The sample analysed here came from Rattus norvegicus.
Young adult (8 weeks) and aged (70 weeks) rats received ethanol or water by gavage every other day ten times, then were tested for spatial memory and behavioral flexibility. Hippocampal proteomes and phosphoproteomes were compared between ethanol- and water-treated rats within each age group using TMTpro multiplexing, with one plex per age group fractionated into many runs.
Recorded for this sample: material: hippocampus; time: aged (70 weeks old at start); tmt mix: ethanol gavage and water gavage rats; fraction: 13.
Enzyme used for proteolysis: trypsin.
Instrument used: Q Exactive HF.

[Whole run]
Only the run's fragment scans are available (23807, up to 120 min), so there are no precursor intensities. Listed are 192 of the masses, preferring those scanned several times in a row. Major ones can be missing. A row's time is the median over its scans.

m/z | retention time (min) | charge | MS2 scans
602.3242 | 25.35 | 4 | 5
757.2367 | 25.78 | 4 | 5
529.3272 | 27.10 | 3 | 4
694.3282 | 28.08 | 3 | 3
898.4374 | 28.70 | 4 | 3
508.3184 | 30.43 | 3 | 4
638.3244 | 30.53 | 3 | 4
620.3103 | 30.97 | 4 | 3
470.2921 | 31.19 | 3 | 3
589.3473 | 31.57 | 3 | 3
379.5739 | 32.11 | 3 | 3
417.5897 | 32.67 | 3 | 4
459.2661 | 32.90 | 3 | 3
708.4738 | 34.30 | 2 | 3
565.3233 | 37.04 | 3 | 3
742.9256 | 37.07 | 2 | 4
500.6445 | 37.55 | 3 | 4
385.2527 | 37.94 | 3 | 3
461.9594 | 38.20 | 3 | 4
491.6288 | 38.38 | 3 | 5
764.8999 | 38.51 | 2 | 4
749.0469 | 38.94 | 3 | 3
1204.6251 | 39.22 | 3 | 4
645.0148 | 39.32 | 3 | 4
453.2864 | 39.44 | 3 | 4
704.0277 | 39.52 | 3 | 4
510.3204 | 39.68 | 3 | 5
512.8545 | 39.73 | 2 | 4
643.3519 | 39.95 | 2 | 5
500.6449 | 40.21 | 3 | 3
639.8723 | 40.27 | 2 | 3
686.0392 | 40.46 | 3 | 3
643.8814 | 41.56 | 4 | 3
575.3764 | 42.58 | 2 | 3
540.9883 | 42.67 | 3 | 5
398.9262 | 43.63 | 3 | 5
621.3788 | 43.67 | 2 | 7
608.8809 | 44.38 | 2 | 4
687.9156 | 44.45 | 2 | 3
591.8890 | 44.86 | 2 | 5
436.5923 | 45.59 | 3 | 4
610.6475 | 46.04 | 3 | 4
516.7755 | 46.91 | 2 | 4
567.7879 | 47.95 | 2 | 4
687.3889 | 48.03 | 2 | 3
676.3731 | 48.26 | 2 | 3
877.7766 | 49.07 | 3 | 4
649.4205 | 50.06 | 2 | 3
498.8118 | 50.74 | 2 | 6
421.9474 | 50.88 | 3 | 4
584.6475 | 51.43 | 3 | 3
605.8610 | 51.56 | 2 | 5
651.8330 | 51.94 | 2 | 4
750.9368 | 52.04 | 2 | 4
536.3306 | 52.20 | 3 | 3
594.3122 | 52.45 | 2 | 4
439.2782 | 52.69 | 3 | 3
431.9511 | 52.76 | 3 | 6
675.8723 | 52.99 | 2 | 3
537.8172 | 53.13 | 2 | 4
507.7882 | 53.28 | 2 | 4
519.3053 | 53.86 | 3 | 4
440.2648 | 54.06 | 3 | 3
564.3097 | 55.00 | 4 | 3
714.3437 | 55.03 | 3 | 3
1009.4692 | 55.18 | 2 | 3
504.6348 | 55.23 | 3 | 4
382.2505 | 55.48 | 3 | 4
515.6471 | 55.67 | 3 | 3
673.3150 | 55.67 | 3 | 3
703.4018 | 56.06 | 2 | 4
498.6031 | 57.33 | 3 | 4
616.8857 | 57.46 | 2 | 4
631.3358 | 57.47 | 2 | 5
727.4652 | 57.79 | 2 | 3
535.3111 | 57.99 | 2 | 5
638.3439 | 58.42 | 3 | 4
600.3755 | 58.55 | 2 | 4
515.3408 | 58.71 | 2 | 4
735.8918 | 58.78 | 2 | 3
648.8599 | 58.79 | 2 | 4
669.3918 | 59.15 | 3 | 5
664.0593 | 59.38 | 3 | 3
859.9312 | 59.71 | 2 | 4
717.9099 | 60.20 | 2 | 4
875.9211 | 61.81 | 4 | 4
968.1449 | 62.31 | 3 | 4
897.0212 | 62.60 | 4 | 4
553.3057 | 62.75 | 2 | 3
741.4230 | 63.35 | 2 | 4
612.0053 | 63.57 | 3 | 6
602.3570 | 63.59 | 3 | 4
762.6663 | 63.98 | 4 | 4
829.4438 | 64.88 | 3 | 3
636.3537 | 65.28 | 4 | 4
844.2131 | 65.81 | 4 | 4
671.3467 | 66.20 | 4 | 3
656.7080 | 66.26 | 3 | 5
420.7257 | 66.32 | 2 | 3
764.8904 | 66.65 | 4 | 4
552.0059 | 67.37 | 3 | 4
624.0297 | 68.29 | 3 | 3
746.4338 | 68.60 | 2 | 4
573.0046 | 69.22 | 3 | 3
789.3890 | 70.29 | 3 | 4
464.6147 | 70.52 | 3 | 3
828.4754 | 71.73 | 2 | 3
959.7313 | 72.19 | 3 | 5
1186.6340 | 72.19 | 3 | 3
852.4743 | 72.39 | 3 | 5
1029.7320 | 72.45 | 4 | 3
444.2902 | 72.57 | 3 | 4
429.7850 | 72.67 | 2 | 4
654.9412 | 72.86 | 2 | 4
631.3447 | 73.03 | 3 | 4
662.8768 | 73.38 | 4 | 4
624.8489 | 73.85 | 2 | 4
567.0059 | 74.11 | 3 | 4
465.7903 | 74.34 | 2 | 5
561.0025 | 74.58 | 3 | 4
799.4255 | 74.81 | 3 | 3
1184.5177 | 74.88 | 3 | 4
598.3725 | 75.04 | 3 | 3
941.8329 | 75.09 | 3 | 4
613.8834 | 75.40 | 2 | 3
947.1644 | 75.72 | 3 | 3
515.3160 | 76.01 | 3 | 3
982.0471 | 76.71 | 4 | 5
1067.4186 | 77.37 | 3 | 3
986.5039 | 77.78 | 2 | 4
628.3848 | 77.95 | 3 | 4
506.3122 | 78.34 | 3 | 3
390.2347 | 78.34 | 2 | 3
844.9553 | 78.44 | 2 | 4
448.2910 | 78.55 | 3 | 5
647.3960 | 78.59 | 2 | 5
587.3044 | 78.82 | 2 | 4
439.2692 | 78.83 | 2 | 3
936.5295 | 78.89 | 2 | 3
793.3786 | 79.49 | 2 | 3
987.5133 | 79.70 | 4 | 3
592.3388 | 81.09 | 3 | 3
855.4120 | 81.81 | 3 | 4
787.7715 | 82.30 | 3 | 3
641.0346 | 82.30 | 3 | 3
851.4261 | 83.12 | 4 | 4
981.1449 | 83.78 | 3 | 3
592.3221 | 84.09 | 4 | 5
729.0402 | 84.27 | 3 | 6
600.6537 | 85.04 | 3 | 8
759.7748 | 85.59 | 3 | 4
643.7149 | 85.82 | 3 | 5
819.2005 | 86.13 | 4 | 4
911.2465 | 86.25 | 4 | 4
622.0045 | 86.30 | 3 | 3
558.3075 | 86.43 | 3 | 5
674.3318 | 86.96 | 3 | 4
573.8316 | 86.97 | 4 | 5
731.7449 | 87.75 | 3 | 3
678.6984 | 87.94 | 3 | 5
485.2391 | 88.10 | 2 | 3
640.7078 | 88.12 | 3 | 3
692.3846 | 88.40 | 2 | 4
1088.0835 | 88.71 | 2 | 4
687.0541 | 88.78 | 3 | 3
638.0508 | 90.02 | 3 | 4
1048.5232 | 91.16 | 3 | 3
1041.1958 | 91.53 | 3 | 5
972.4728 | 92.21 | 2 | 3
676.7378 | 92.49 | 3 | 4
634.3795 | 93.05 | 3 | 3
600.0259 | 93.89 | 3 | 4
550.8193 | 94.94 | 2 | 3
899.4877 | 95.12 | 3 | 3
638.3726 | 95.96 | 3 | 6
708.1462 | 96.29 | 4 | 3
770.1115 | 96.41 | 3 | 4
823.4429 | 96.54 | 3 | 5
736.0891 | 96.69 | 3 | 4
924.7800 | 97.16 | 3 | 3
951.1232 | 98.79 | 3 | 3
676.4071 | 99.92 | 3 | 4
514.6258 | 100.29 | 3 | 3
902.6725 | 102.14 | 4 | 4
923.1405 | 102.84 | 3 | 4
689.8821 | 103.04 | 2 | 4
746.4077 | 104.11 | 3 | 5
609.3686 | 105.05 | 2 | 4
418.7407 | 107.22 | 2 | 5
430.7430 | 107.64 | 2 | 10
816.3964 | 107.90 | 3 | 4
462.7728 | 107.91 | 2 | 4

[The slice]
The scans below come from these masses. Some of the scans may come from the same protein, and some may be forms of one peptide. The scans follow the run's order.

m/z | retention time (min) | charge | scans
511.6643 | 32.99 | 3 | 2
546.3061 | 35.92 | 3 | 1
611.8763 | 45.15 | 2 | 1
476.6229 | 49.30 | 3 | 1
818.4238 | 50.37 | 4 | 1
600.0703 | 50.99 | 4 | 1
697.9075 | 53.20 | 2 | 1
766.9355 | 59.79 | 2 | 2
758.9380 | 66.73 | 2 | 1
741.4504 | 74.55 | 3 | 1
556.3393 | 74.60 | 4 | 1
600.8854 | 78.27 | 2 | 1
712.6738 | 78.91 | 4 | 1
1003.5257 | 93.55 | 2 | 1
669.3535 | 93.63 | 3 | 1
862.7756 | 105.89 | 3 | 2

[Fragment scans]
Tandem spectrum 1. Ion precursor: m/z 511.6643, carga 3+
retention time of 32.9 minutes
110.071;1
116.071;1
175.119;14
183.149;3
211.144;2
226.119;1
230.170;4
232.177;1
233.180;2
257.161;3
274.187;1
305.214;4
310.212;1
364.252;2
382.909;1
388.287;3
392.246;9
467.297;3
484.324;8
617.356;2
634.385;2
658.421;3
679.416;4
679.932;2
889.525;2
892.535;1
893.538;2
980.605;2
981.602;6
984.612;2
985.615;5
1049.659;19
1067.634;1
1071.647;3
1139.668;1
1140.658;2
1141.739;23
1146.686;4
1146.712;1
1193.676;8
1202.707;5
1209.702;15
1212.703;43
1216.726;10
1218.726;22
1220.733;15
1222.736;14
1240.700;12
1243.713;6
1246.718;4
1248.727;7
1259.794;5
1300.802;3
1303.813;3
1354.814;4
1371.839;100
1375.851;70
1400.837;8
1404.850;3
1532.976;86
Peak assignments: 175.119 = y1; 257.161 = y2-17; 274.187 = y2; 305.214 = whole tag; 364.252 = a1; 392.246 = b1; 467.297 = y4-17; 484.324 = y4; 617.356 = b3; 679.932 = b7(2+); 1049.659 = b4; 1141.739 = y7; 1146.712 = b5; 1259.794 = b6; 1532.976 = precursor
What it could be:
- [+304.2071]-SPQK[+304.2071]PIVR (99%)

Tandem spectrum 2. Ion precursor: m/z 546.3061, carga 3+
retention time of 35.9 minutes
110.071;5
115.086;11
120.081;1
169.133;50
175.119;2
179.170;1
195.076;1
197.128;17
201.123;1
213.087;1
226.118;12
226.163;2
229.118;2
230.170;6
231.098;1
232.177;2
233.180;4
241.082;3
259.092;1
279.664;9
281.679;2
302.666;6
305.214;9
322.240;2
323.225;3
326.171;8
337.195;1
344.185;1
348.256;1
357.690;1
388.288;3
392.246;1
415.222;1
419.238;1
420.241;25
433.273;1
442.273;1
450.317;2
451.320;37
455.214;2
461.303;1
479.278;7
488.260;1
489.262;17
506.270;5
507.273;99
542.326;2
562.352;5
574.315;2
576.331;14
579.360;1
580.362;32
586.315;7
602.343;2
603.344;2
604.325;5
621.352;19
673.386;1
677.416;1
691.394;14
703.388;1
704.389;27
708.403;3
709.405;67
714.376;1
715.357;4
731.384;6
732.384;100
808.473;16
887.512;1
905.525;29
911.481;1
Peak assignments: 169.133 = int(PV-28); 197.128 = int(PV); 201.123 = int(VE-28); 226.118 = int(PQ); 226.163 = y1(2+); 229.118 = int(VE); 231.098 = int(EE-28); 241.082 = int(EE-18); 259.092 = int(EE); 281.679 = y2-18(2+); 305.214 = whole tag; 326.171 = int(PVE); 392.246 = a1; 420.241 = b1; 451.320 = y1; 455.214 = int(PVEE); 479.278 = a2; 489.262 = b2-18; 507.273 = b2; 562.352 = y2-18; 576.331 = a3; 580.362 = y2; 586.315 = b3-18; 604.325 = b3; 691.394 = y3-18; 704.389 = a4; 709.405 = y3; 714.376 = b4-18; 715.357 = b4-17; 732.384 = b4; 808.473 = y4; 887.512 = y5-18; 905.525 = y5; 911.481 = b6-17
What it could be:
- [+304.2071]-DSPQPVEEK[+304.2071] (99%)

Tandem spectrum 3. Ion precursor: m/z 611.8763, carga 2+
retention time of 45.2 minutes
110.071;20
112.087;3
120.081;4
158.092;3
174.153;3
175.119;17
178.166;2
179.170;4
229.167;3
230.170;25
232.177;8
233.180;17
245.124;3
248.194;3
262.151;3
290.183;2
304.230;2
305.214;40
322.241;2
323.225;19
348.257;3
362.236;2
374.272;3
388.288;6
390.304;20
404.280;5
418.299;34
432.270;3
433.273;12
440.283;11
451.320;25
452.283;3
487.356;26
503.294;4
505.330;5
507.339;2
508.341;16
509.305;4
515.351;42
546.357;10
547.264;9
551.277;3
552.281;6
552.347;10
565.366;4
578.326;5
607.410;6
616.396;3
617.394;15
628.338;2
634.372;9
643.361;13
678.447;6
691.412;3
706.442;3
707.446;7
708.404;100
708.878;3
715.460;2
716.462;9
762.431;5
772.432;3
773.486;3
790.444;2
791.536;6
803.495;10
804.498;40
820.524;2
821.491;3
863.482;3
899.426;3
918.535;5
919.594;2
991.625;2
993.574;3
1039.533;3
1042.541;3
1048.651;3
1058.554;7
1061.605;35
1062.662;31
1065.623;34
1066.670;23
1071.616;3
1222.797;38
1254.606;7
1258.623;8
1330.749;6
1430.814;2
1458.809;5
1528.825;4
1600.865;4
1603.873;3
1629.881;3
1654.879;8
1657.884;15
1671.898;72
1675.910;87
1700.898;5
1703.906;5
Peak assignments: 112.087 = R-17 immonium; 158.092 = y1-17; 175.119 = y1; 305.214 = whole tag; 390.304 = a1; 418.299 = b1; 487.356 = a2; 515.351 = b2; 708.404 = y6; 991.625 = b6; 1048.651 = b7
What it could be:
- [+304.2071]-LPVEILGR + a sodium ion in place of a proton (+21.982 Da) (site open) (40%)

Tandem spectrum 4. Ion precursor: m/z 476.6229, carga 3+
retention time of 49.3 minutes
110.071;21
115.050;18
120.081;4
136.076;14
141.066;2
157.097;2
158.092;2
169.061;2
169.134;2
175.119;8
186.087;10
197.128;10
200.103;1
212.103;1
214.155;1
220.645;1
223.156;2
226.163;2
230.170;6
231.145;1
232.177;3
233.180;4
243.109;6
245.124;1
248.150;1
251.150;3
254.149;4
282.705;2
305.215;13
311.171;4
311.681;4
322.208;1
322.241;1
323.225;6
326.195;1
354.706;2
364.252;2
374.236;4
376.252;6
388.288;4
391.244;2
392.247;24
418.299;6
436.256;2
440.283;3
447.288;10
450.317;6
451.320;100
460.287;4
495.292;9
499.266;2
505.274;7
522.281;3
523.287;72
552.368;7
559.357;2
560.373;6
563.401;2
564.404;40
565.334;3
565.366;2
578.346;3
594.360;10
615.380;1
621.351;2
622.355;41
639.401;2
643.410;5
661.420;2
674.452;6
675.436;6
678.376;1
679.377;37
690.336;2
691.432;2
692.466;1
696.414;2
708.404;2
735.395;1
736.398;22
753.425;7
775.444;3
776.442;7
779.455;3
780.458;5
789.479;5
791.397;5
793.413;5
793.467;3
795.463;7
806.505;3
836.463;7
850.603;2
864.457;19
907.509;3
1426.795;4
Peak assignments: 115.050 = int(GG); 157.097 = int(VG); 158.092 = int(GQ-28); 186.087 = int(GQ); 226.163 = y1(2+); 243.109 = int(GGQ); 282.705 = y2(2+); 305.215 = whole tag; 364.252 = a1; 392.247 = b1; 451.320 = y1; 495.292 = a2; 505.274 = b2-18; 523.287 = b2; 564.404 = y2; 594.360 = a3; 622.355 = b3; 674.452 = y3-18; 675.436 = y3-17; 679.377 = b4; 692.466 = y3; 708.404 = a5; 736.398 = b5; 789.479 = y5-17; 806.505 = y5; 836.463 = a6; 864.457 = b6
What it could be:
- [+304.2071]-SMVGGQLK[+304.2071] (99%)

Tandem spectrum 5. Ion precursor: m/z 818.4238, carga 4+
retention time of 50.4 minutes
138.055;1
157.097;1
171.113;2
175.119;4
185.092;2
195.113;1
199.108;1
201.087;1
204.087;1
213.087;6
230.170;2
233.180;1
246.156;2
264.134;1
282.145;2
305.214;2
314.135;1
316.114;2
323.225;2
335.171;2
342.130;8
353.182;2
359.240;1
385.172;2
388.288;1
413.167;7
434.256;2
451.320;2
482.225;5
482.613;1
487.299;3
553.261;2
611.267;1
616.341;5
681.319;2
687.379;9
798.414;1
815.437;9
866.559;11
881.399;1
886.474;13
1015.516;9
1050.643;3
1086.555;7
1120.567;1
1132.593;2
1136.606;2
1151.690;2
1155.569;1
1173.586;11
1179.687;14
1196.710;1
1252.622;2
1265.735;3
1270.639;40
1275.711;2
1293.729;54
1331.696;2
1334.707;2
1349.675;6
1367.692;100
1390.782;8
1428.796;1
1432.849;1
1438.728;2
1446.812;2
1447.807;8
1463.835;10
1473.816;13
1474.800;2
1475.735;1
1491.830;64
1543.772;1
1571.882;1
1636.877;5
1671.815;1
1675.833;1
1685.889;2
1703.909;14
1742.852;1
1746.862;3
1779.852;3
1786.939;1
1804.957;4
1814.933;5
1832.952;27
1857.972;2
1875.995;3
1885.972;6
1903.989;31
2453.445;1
Peak assignments: 157.097 = int(PS-28); 171.113 = int(PT-28); 175.119 = y1; 185.092 = int(PS); 195.113 = int(PP); 199.108 = int(PT); 201.087 = int(EA); 213.087 = int(PD); 246.156 = y2; 264.134 = int(PPS-18); 282.145 = int(PPS); 305.214 = whole tag; 314.135 = int(PSE); 316.114 = int(DEA); 342.130 = int(PDE); 353.182 = int(APPS); 359.240 = y3; 385.172 = int(PSAE); 413.167 = int(PDEA); 434.256 = b1; 482.225 = int(PPSAE); 487.299 = y4; 553.261 = int(PPSAEA); 611.267 = int(PTPDEA); 616.341 = y5; 687.379 = y6; 798.414 = y7-17; 815.437 = y7; 866.559 = b2; 886.474 = y8; 1015.516 = y9; 1050.643 = b4; 1086.555 = y10; 1151.690 = a5; 1155.569 = y11-18; 1173.586 = y11; 1179.687 = b5; 1252.622 = y12-18; 1265.735 = a6; 1270.639 = y12; 1275.711 = b6-18; 1293.729 = b6; 1349.675 = y13-18; 1367.692 = y13; 1390.782 = b7; 1438.728 = y14; 1463.835 = a8; 1473.816 = b8-18; 1474.800 = b8-17; 1491.830 = b8; 1685.889 = b10-18; 1703.909 = b10; 1779.852 = y17; 1804.957 = a11; 1814.933 = b11-18; 1832.952 = b11; 1875.995 = a12; 1885.972 = b12-18; 1903.989 = b12
What it could be:
- [+304.2071]-EK[+304.2071]PSENPTPDEAPPSAEAQAEQLAR (99%)

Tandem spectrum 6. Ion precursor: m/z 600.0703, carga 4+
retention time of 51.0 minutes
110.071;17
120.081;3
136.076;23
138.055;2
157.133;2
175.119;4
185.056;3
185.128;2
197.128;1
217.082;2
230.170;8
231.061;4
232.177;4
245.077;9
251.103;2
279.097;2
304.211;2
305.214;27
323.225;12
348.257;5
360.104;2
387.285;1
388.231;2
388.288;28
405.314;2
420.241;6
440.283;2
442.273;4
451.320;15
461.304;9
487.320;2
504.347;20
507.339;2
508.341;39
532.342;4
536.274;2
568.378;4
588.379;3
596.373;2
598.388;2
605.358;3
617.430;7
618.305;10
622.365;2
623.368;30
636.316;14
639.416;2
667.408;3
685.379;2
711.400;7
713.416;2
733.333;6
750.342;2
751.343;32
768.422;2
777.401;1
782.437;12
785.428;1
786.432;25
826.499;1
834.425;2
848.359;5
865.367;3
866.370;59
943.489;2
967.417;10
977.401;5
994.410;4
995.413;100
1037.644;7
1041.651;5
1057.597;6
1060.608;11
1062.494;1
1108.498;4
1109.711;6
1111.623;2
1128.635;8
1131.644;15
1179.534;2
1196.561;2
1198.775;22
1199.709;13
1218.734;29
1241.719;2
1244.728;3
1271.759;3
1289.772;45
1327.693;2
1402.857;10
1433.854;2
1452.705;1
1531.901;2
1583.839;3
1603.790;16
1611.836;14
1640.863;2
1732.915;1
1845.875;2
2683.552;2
Peak assignments: 136.076 = Y immonium; 157.133 = int(IA-28); 185.128 = int(IA); 217.082 = int(DT); 231.061 = int(DD); 245.077 = int(DE); 251.103 = int(YD-28); 279.097 = int(YD); 305.214 = whole tag; 360.104 = int(DDE); 420.241 = b1; 451.320 = y1; 504.347 = int(AK[+304.2071]); 508.341 = y2; 568.378 = int(K[+304.2071]Y-28); 596.373 = int(K[+304.2071]Y); 605.358 = y3-18; 617.430 = int(IAK[+304.2071]); 618.305 = b3-18; 623.368 = y3; 636.316 = b3; 667.408 = int(AK[+304.2071]Y); 711.400 = int(K[+304.2071]YD); 733.333 = b4-18; 751.343 = b4; 768.422 = y4-18; 782.437 = int(AK[+304.2071]YD); 786.432 = y4; 848.359 = b5-18; 866.370 = b5; 967.417 = a6; 977.401 = b6-18; 995.413 = b6; 1108.498 = b7; 1179.534 = b8; 1218.734 = y5; 1271.759 = y6-18; 1289.772 = y6; 1402.857 = y7; 1531.901 = y8; 1583.839 = a9; 1611.836 = b9
What it could be:
- [+304.2071]-DDTDDEIAK[+304.2071]YDGK[+304.2071] (99%)

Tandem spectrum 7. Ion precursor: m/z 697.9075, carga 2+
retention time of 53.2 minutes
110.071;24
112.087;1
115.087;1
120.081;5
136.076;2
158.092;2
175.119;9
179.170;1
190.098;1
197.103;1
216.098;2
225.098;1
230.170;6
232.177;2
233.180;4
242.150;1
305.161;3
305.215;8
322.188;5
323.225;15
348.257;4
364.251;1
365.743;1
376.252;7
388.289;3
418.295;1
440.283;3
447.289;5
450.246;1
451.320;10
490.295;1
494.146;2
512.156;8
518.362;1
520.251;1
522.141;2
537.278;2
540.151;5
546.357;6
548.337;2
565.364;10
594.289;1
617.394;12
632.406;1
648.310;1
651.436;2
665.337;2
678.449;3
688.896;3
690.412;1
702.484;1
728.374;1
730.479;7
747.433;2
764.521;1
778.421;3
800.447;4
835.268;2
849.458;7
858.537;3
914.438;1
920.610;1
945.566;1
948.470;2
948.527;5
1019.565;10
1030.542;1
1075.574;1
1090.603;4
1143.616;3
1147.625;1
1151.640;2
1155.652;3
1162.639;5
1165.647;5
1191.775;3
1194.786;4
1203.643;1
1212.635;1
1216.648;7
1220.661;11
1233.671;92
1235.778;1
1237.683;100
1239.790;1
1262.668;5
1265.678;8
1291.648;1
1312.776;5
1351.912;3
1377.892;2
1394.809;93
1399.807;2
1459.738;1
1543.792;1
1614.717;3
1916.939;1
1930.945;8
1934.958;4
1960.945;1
Peak assignments: 112.087 = R-17 immonium; 120.081 = F immonium; 158.092 = y1-17; 175.119 = y1; 305.161 = y2-17; 305.215 = whole tag; 322.188 = y2; 348.257 = a1; 376.252 = b1; 447.289 = b2; 450.246 = y3; 518.362 = a3; 520.251 = y4-17; 537.278 = y4; 546.357 = b3; 617.394 = b4; 648.310 = y5-17; 665.337 = y5; 688.896 = precursor-18(2+); 702.484 = a5; 730.479 = b5; 778.421 = y6; 849.458 = y7; 858.537 = b6; 945.566 = b7; 948.527 = y8; 1019.565 = y9; 1394.809 = precursor
What it could be:
- [+304.2071]-AAVAIQSQFR (99%)

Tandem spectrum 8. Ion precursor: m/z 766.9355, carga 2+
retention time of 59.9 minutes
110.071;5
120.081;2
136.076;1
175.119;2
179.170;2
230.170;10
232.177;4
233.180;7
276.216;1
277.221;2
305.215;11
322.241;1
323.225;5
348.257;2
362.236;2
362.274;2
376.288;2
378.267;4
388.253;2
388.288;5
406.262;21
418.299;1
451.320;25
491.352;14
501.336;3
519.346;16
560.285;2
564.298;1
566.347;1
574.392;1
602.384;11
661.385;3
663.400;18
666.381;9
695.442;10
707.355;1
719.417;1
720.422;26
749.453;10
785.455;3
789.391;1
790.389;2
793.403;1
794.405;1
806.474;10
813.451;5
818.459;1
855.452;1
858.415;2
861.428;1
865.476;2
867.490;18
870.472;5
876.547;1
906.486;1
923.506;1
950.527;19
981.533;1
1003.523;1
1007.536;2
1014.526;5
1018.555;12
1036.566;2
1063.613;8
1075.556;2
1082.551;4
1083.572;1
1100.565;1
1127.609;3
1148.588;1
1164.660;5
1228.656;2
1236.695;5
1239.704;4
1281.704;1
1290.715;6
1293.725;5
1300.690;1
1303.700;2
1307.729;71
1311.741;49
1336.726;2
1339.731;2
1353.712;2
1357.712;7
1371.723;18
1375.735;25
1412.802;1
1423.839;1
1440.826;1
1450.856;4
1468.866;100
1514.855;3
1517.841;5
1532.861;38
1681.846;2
Peak assignments: 120.081 = F immonium; 305.215 = whole tag; 378.267 = a1; 406.262 = b1; 451.320 = y1; 491.352 = a2; 501.336 = b2-18; 519.346 = b2; 566.347 = y2; 602.384 = b3-64; 663.400 = y3; 666.381 = b3; 720.422 = y4; 749.453 = b4-64; 785.455 = a4; 806.474 = b5-64; 813.451 = b4; 867.490 = y5; 870.472 = b5; 950.527 = y6-64; 1014.526 = y6; 1018.555 = b7-64; 1063.613 = y7-64; 1082.551 = b7; 1127.609 = y7; 1532.861 = precursor
What it could be:
- [+304.2071]-TIM[+15.9949]FGPDK[+304.2071] (99%)

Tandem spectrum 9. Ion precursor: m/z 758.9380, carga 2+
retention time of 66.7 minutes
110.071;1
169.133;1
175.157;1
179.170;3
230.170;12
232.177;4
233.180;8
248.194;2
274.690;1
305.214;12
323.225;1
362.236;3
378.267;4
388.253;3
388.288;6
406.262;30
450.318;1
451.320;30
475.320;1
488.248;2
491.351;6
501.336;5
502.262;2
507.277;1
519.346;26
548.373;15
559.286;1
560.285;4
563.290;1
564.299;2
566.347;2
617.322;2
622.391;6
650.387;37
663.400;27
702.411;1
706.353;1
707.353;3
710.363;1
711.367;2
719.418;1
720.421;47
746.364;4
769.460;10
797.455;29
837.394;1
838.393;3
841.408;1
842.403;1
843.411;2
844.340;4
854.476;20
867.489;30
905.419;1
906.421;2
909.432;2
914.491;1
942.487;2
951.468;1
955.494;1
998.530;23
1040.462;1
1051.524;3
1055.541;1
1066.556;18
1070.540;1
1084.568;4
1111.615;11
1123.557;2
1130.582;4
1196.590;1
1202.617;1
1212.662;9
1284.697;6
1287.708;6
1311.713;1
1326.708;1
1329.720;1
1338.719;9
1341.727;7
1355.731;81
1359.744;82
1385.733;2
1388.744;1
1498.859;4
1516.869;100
Compared with scan 8, the neutral mass is about 16.00 Da lighter. Recurring here: that scan's b1, b2, y1, y2, y3, y4 and y5. Shifted by that mass: scan 8's b3 to 650.387, b4 to 797.455, b5 to 854.476, b7 to 1066.556, y6 to 998.530.
Peak assignments: 305.214 = whole tag; 378.267 = a1; 406.262 = b1; 451.320 = y1; 491.351 = a2; 501.336 = b2-18; 519.346 = b2; 566.347 = y2; 622.391 = a3; 650.387 = b3; 663.400 = y3; 702.411 = y4-18; 720.421 = y4; 769.460 = a4; 797.455 = b4; 854.476 = b5; 867.489 = y5; 998.530 = y6; 1066.556 = b7; 1111.615 = y7; 1516.869 = precursor
What it could be:
- [+304.2071]-TIMFGPDK[+304.2071] (99%)

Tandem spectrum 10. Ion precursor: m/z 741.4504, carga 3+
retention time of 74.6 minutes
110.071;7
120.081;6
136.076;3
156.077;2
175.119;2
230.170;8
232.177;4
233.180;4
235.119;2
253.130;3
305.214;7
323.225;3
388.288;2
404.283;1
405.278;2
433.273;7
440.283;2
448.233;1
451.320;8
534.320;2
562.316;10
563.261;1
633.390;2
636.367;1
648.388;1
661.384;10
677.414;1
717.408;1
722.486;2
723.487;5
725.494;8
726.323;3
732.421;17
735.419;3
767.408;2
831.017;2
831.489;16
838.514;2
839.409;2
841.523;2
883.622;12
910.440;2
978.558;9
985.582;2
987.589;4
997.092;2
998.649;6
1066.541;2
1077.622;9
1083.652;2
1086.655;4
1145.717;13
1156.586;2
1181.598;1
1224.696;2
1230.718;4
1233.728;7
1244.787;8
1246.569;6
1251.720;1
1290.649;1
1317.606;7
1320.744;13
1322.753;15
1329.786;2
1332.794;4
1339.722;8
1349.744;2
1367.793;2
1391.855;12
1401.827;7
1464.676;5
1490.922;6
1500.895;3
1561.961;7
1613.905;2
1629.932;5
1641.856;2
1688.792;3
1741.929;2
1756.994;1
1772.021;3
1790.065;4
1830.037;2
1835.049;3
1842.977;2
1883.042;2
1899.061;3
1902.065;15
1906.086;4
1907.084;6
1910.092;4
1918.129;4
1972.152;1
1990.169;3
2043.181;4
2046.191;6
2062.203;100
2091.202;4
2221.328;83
Peak assignments: 120.081 = F immonium; 305.214 = whole tag; 405.278 = a1; 433.273 = b1; 451.320 = y1; 534.320 = a2; 562.316 = b2; 633.390 = a3; 661.384 = b3; 732.421 = b4; 831.017 = y9(2+); 831.489 = b5; 883.622 = y2; 978.558 = b6; 998.649 = y3; 1077.622 = b7; 1145.717 = y4; 1224.696 = b8; 1244.787 = y5; 1339.722 = b9; 1391.855 = y6; 1490.922 = y7; 1561.961 = y8; 1772.021 = b10; 1790.065 = y10
What it could be:
- [+304.2071]-QEVAVFVFDK[+304.2071]K[+304.2071] (99%)

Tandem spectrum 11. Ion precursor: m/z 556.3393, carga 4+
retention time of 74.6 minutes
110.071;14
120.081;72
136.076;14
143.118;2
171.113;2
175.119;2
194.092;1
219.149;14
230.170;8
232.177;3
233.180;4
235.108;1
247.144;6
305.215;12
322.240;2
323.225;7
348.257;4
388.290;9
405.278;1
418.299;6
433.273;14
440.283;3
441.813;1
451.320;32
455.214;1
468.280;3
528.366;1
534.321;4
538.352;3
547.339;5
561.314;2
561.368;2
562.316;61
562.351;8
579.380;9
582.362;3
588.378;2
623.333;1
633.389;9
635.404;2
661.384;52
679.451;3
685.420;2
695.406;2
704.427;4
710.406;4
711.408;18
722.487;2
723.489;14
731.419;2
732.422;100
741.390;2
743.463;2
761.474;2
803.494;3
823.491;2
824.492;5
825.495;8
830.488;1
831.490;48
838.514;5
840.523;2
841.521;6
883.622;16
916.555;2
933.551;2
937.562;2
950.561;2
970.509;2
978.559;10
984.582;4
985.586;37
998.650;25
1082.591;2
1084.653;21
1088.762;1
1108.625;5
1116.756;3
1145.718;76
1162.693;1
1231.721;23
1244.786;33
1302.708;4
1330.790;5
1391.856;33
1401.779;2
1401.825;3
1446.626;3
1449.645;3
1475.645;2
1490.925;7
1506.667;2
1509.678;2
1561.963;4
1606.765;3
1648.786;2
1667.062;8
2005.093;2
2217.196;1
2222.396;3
The same neutral mass as scan 10, in a different charge state and at about the same time. Recurring here: scan 10's y1, y2, y3, y4, y5, y6, y7 and y8.
Peak assignments: 120.081 = F immonium; 143.118 = int(VA-28); 171.113 = int(VA); 219.149 = int(VF-28); 247.144 = int(VF); 305.215 = whole tag; 405.278 = a1; 433.273 = b1; 451.320 = y1; 534.321 = a2; 562.316 = b2; 633.389 = a3; 661.384 = b3; 695.406 = int(FDK[+304.2071]); 704.427 = a4; 732.422 = b4; 803.494 = a5; 831.490 = b5; 883.622 = y2; 950.561 = a6; 978.559 = b6; 998.650 = y3; 1145.718 = y4; 1244.786 = y5; 1391.856 = y6; 1490.925 = y7; 1561.963 = y8
What it could be:
- [+304.2071]-QEVAVFVFDK[+304.2071]K[+304.2071] (99%)

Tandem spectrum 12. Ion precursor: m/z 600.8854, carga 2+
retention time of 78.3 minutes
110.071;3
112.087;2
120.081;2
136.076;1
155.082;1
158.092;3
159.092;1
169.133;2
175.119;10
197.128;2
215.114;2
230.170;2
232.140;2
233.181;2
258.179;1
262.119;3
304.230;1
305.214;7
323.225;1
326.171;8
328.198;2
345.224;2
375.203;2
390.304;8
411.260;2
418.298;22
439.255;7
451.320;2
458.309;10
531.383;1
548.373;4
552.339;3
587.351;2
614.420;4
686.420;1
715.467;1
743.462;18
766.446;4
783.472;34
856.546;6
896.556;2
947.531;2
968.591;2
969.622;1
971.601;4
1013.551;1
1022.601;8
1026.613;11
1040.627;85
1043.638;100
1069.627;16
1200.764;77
Peak assignments: 112.087 = R-17 immonium; 158.092 = y1-17; 175.119 = y1; 215.114 = y2-17; 232.140 = y2; 305.214 = whole tag; 326.171 = int(PVE); 328.198 = y3-17; 345.224 = y3; 390.304 = a1; 418.298 = b1; 439.255 = int(PVEI); 458.309 = y4; 552.339 = int(PVEIL); 587.351 = y5; 614.420 = b3; 686.420 = y6; 715.467 = a4; 743.462 = b4; 766.446 = y7-17; 783.472 = y7; 856.546 = b5; 969.622 = b6; 1200.764 = precursor
What it could be:
- [+304.2071]-LPVEILGR (99%)

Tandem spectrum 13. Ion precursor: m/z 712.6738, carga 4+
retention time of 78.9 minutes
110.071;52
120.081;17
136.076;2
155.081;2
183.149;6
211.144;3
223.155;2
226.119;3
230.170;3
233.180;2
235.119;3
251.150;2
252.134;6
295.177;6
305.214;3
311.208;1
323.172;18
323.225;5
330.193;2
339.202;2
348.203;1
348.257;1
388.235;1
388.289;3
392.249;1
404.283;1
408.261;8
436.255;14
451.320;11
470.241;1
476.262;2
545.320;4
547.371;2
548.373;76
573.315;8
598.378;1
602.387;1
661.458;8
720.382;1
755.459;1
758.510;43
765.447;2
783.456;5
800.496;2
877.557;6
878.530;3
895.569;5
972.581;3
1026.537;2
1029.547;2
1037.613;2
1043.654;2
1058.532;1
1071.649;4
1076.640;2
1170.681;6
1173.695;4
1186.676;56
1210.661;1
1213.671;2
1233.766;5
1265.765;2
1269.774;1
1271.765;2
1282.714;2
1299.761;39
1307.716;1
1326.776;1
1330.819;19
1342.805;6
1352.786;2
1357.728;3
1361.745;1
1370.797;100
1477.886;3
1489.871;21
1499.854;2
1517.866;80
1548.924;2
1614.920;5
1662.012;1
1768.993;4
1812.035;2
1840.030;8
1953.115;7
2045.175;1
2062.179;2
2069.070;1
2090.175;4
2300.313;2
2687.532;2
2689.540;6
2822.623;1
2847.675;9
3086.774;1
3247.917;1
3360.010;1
Peak assignments: 110.071 = H immonium; 120.081 = F immonium; 155.081 = int(PG); 183.149 = int(PL-28); 211.144 = int(PL); 223.155 = int(LH-28); 226.119 = int(PGA); 235.119 = int(HP); 251.150 = int(LH); 252.134 = int(PPG); 305.214 = whole tag; 323.172 = int(PPGA); 339.202 = int(PGAL); 348.203 = int(LHP); 436.255 = int(PPGAL); 451.320 = y1; 476.262 = int(PGALH); 548.373 = y2; 573.315 = int(PPGALH); 661.458 = y3; 758.510 = y4; 800.496 = b4; 895.569 = y5; 972.581 = b6; 1043.654 = a7; 1071.649 = b7; 1186.676 = b8; 1233.766 = y9; 1271.765 = a9; 1299.761 = b9; 1330.819 = y10; 1342.805 = a10; 1352.786 = b10-18; 1370.797 = b10; 1477.886 = y11; 1489.871 = a11; 1499.854 = b11-18; 1517.866 = b11; 1548.924 = y12; 1614.920 = b12; 1662.012 = y13; 1768.993 = b14; 1812.035 = a15; 1840.030 = b15; 1953.115 = b16; 2062.179 = a17; 2090.175 = b17; 2300.313 = b19; 2847.675 = precursor
What it could be:
- [+304.2071]-RPLEATVDLAFPPGALHPLPK[+304.2071] (99%)

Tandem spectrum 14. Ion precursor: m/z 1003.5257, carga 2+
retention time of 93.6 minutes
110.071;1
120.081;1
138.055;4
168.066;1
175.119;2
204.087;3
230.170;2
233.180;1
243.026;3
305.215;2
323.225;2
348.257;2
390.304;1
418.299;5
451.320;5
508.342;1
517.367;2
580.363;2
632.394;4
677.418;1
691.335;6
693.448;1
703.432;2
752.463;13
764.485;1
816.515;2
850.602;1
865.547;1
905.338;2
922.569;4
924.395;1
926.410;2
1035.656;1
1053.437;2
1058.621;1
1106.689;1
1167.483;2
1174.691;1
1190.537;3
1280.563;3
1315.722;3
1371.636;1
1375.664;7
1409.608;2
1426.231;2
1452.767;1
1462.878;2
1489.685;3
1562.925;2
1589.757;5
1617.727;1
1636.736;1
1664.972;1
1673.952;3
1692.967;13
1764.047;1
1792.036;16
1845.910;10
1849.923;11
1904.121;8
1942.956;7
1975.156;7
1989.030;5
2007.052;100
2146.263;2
Peak assignments: 175.119 = y1; 305.215 = whole tag; 390.304 = a1; 418.299 = b1; 517.367 = b2; 632.394 = b3; 691.335 = y5; 703.432 = b4; 816.515 = b5; 1058.621 = b7; 1190.537 = y10; 1315.722 = b10; 1489.685 = y13
What it could be:
- [+304.2071]-IVDAINQAADC[+57.0215]WGIR (90%)

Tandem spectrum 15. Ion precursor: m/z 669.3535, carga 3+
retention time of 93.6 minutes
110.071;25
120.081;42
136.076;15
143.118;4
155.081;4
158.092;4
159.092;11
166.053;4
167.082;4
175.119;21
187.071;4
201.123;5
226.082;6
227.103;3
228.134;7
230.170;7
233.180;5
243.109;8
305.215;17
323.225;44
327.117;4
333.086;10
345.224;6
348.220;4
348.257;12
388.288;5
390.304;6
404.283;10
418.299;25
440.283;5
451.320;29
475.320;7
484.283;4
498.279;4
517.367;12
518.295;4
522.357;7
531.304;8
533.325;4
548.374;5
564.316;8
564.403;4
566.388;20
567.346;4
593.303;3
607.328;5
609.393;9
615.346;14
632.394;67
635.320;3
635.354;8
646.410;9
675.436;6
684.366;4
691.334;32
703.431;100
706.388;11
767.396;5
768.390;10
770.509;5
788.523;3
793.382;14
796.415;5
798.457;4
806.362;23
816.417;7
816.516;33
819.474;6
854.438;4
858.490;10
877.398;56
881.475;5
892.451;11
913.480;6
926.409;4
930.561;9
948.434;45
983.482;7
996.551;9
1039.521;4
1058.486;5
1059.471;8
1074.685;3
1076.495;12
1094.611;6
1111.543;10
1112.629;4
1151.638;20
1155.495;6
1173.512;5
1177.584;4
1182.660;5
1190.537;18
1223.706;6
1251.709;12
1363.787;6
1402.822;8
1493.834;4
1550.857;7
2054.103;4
Same neutral mass as scan 14, at another charge and at about the same time. Recurring here: scan 14's b1, b2, b3, b4, b5, y1, y5 and y10.
Peak assignments: 158.092 = y1-17; 159.092 = W immonium; 175.119 = y1; 187.071 = int(DA); 228.134 = int(IN); 243.109 = int(NQ); 305.215 = whole tag; 345.224 = y3; 390.304 = a1; 418.299 = b1; 517.367 = b2; 531.304 = y4; 632.394 = b3; 675.436 = a4; 691.334 = y5; 703.431 = b4; 788.523 = a5; 806.362 = y6; 816.516 = b5; 877.398 = y7; 930.561 = b6; 948.434 = y8; 1058.486 = y9-18; 1059.471 = y9-17; 1076.495 = y9; 1112.629 = b8-17; 1173.512 = y10-17; 1190.537 = y10
What it could be:
- [+304.2071]-IVDAINQAADC[+57.0215]WGIR (99%)

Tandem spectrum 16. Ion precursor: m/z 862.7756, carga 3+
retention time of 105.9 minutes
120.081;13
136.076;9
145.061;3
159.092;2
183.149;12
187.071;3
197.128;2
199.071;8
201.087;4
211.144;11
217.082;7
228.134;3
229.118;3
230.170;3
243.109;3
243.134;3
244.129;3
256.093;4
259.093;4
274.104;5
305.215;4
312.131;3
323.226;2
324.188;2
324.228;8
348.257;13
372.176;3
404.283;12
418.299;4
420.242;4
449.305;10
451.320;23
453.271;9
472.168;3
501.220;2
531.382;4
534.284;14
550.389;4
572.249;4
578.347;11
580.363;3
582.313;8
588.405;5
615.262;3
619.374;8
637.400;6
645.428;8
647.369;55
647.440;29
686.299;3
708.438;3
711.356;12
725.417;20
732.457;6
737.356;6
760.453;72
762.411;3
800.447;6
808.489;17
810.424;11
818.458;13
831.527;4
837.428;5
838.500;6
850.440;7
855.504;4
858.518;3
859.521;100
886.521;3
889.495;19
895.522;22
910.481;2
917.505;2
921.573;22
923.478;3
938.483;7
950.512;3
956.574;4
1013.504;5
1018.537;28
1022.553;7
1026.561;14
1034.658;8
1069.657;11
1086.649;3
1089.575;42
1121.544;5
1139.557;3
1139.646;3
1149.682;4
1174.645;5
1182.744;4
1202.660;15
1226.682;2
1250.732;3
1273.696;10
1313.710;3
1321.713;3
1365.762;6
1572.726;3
Peak assignments: none
What it could be: none found

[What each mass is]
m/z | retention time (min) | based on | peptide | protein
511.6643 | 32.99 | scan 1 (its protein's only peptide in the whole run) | [+304.2071]-SPQK[+304.2071]PIVR | Braf (rests on one peptide)
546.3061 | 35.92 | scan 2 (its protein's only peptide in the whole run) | [+304.2071]-DSPQPVEEK[+304.2071] | Uqcc1 (rests on one peptide)
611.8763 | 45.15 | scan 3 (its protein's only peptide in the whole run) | [+304.2071]-LPVEILGR, carrying a sodium ion in place of a proton (+21.982 Da) at an undetermined site (only a guess) | Eps15, if the peptide is right (rests on one peptide)
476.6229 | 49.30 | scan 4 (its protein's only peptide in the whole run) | [+304.2071]-SMVGGQLK[+304.2071] | Cplx3 (rests on one peptide)
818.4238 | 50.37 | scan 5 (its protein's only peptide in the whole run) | [+304.2071]-EK[+304.2071]PSENPTPDEAPPSAEAQAEQLAR | C7h8orf33 (rests on one peptide)
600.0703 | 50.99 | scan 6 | [+304.2071]-DDTDDEIAK[+304.2071]YDGK[+304.2071] | Canx
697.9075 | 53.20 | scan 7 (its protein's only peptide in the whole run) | [+304.2071]-AAVAIQSQFR | Pcp4 (rests on one peptide)
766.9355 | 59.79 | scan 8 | [+304.2071]-TIM[+15.9949]FGPDK[+304.2071] | Canx
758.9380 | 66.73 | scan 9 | [+304.2071]-TIMFGPDK[+304.2071] | Canx
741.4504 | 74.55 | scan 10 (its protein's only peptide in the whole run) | [+304.2071]-QEVAVFVFDK[+304.2071]K[+304.2071] | Scyl2 (rests on one peptide)
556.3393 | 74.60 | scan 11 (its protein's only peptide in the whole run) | [+304.2071]-QEVAVFVFDK[+304.2071]K[+304.2071] | Scyl2 (rests on one peptide)
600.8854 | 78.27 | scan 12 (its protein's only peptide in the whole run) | [+304.2071]-LPVEILGR | Eps15 (rests on one peptide)
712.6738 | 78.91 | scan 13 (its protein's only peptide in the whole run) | [+304.2071]-RPLEATVDLAFPPGALHPLPK[+304.2071] | Mbnl2 (rests on one peptide)
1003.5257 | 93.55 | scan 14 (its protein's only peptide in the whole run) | [+304.2071]-IVDAINQAADC[+57.0215]WGIR | Stoml2 (rests on one peptide)
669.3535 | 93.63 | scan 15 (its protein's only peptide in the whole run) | [+304.2071]-IVDAINQAADC[+57.0215]WGIR | Stoml2 (rests on one peptide)
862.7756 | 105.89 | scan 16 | unlabelled | -

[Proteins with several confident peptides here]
- Scans 6, 8 and 9: 2 peptides of Calnexin (Canx, P35565). These scans cover residues 92-104 and 187-194 of its 591 residues.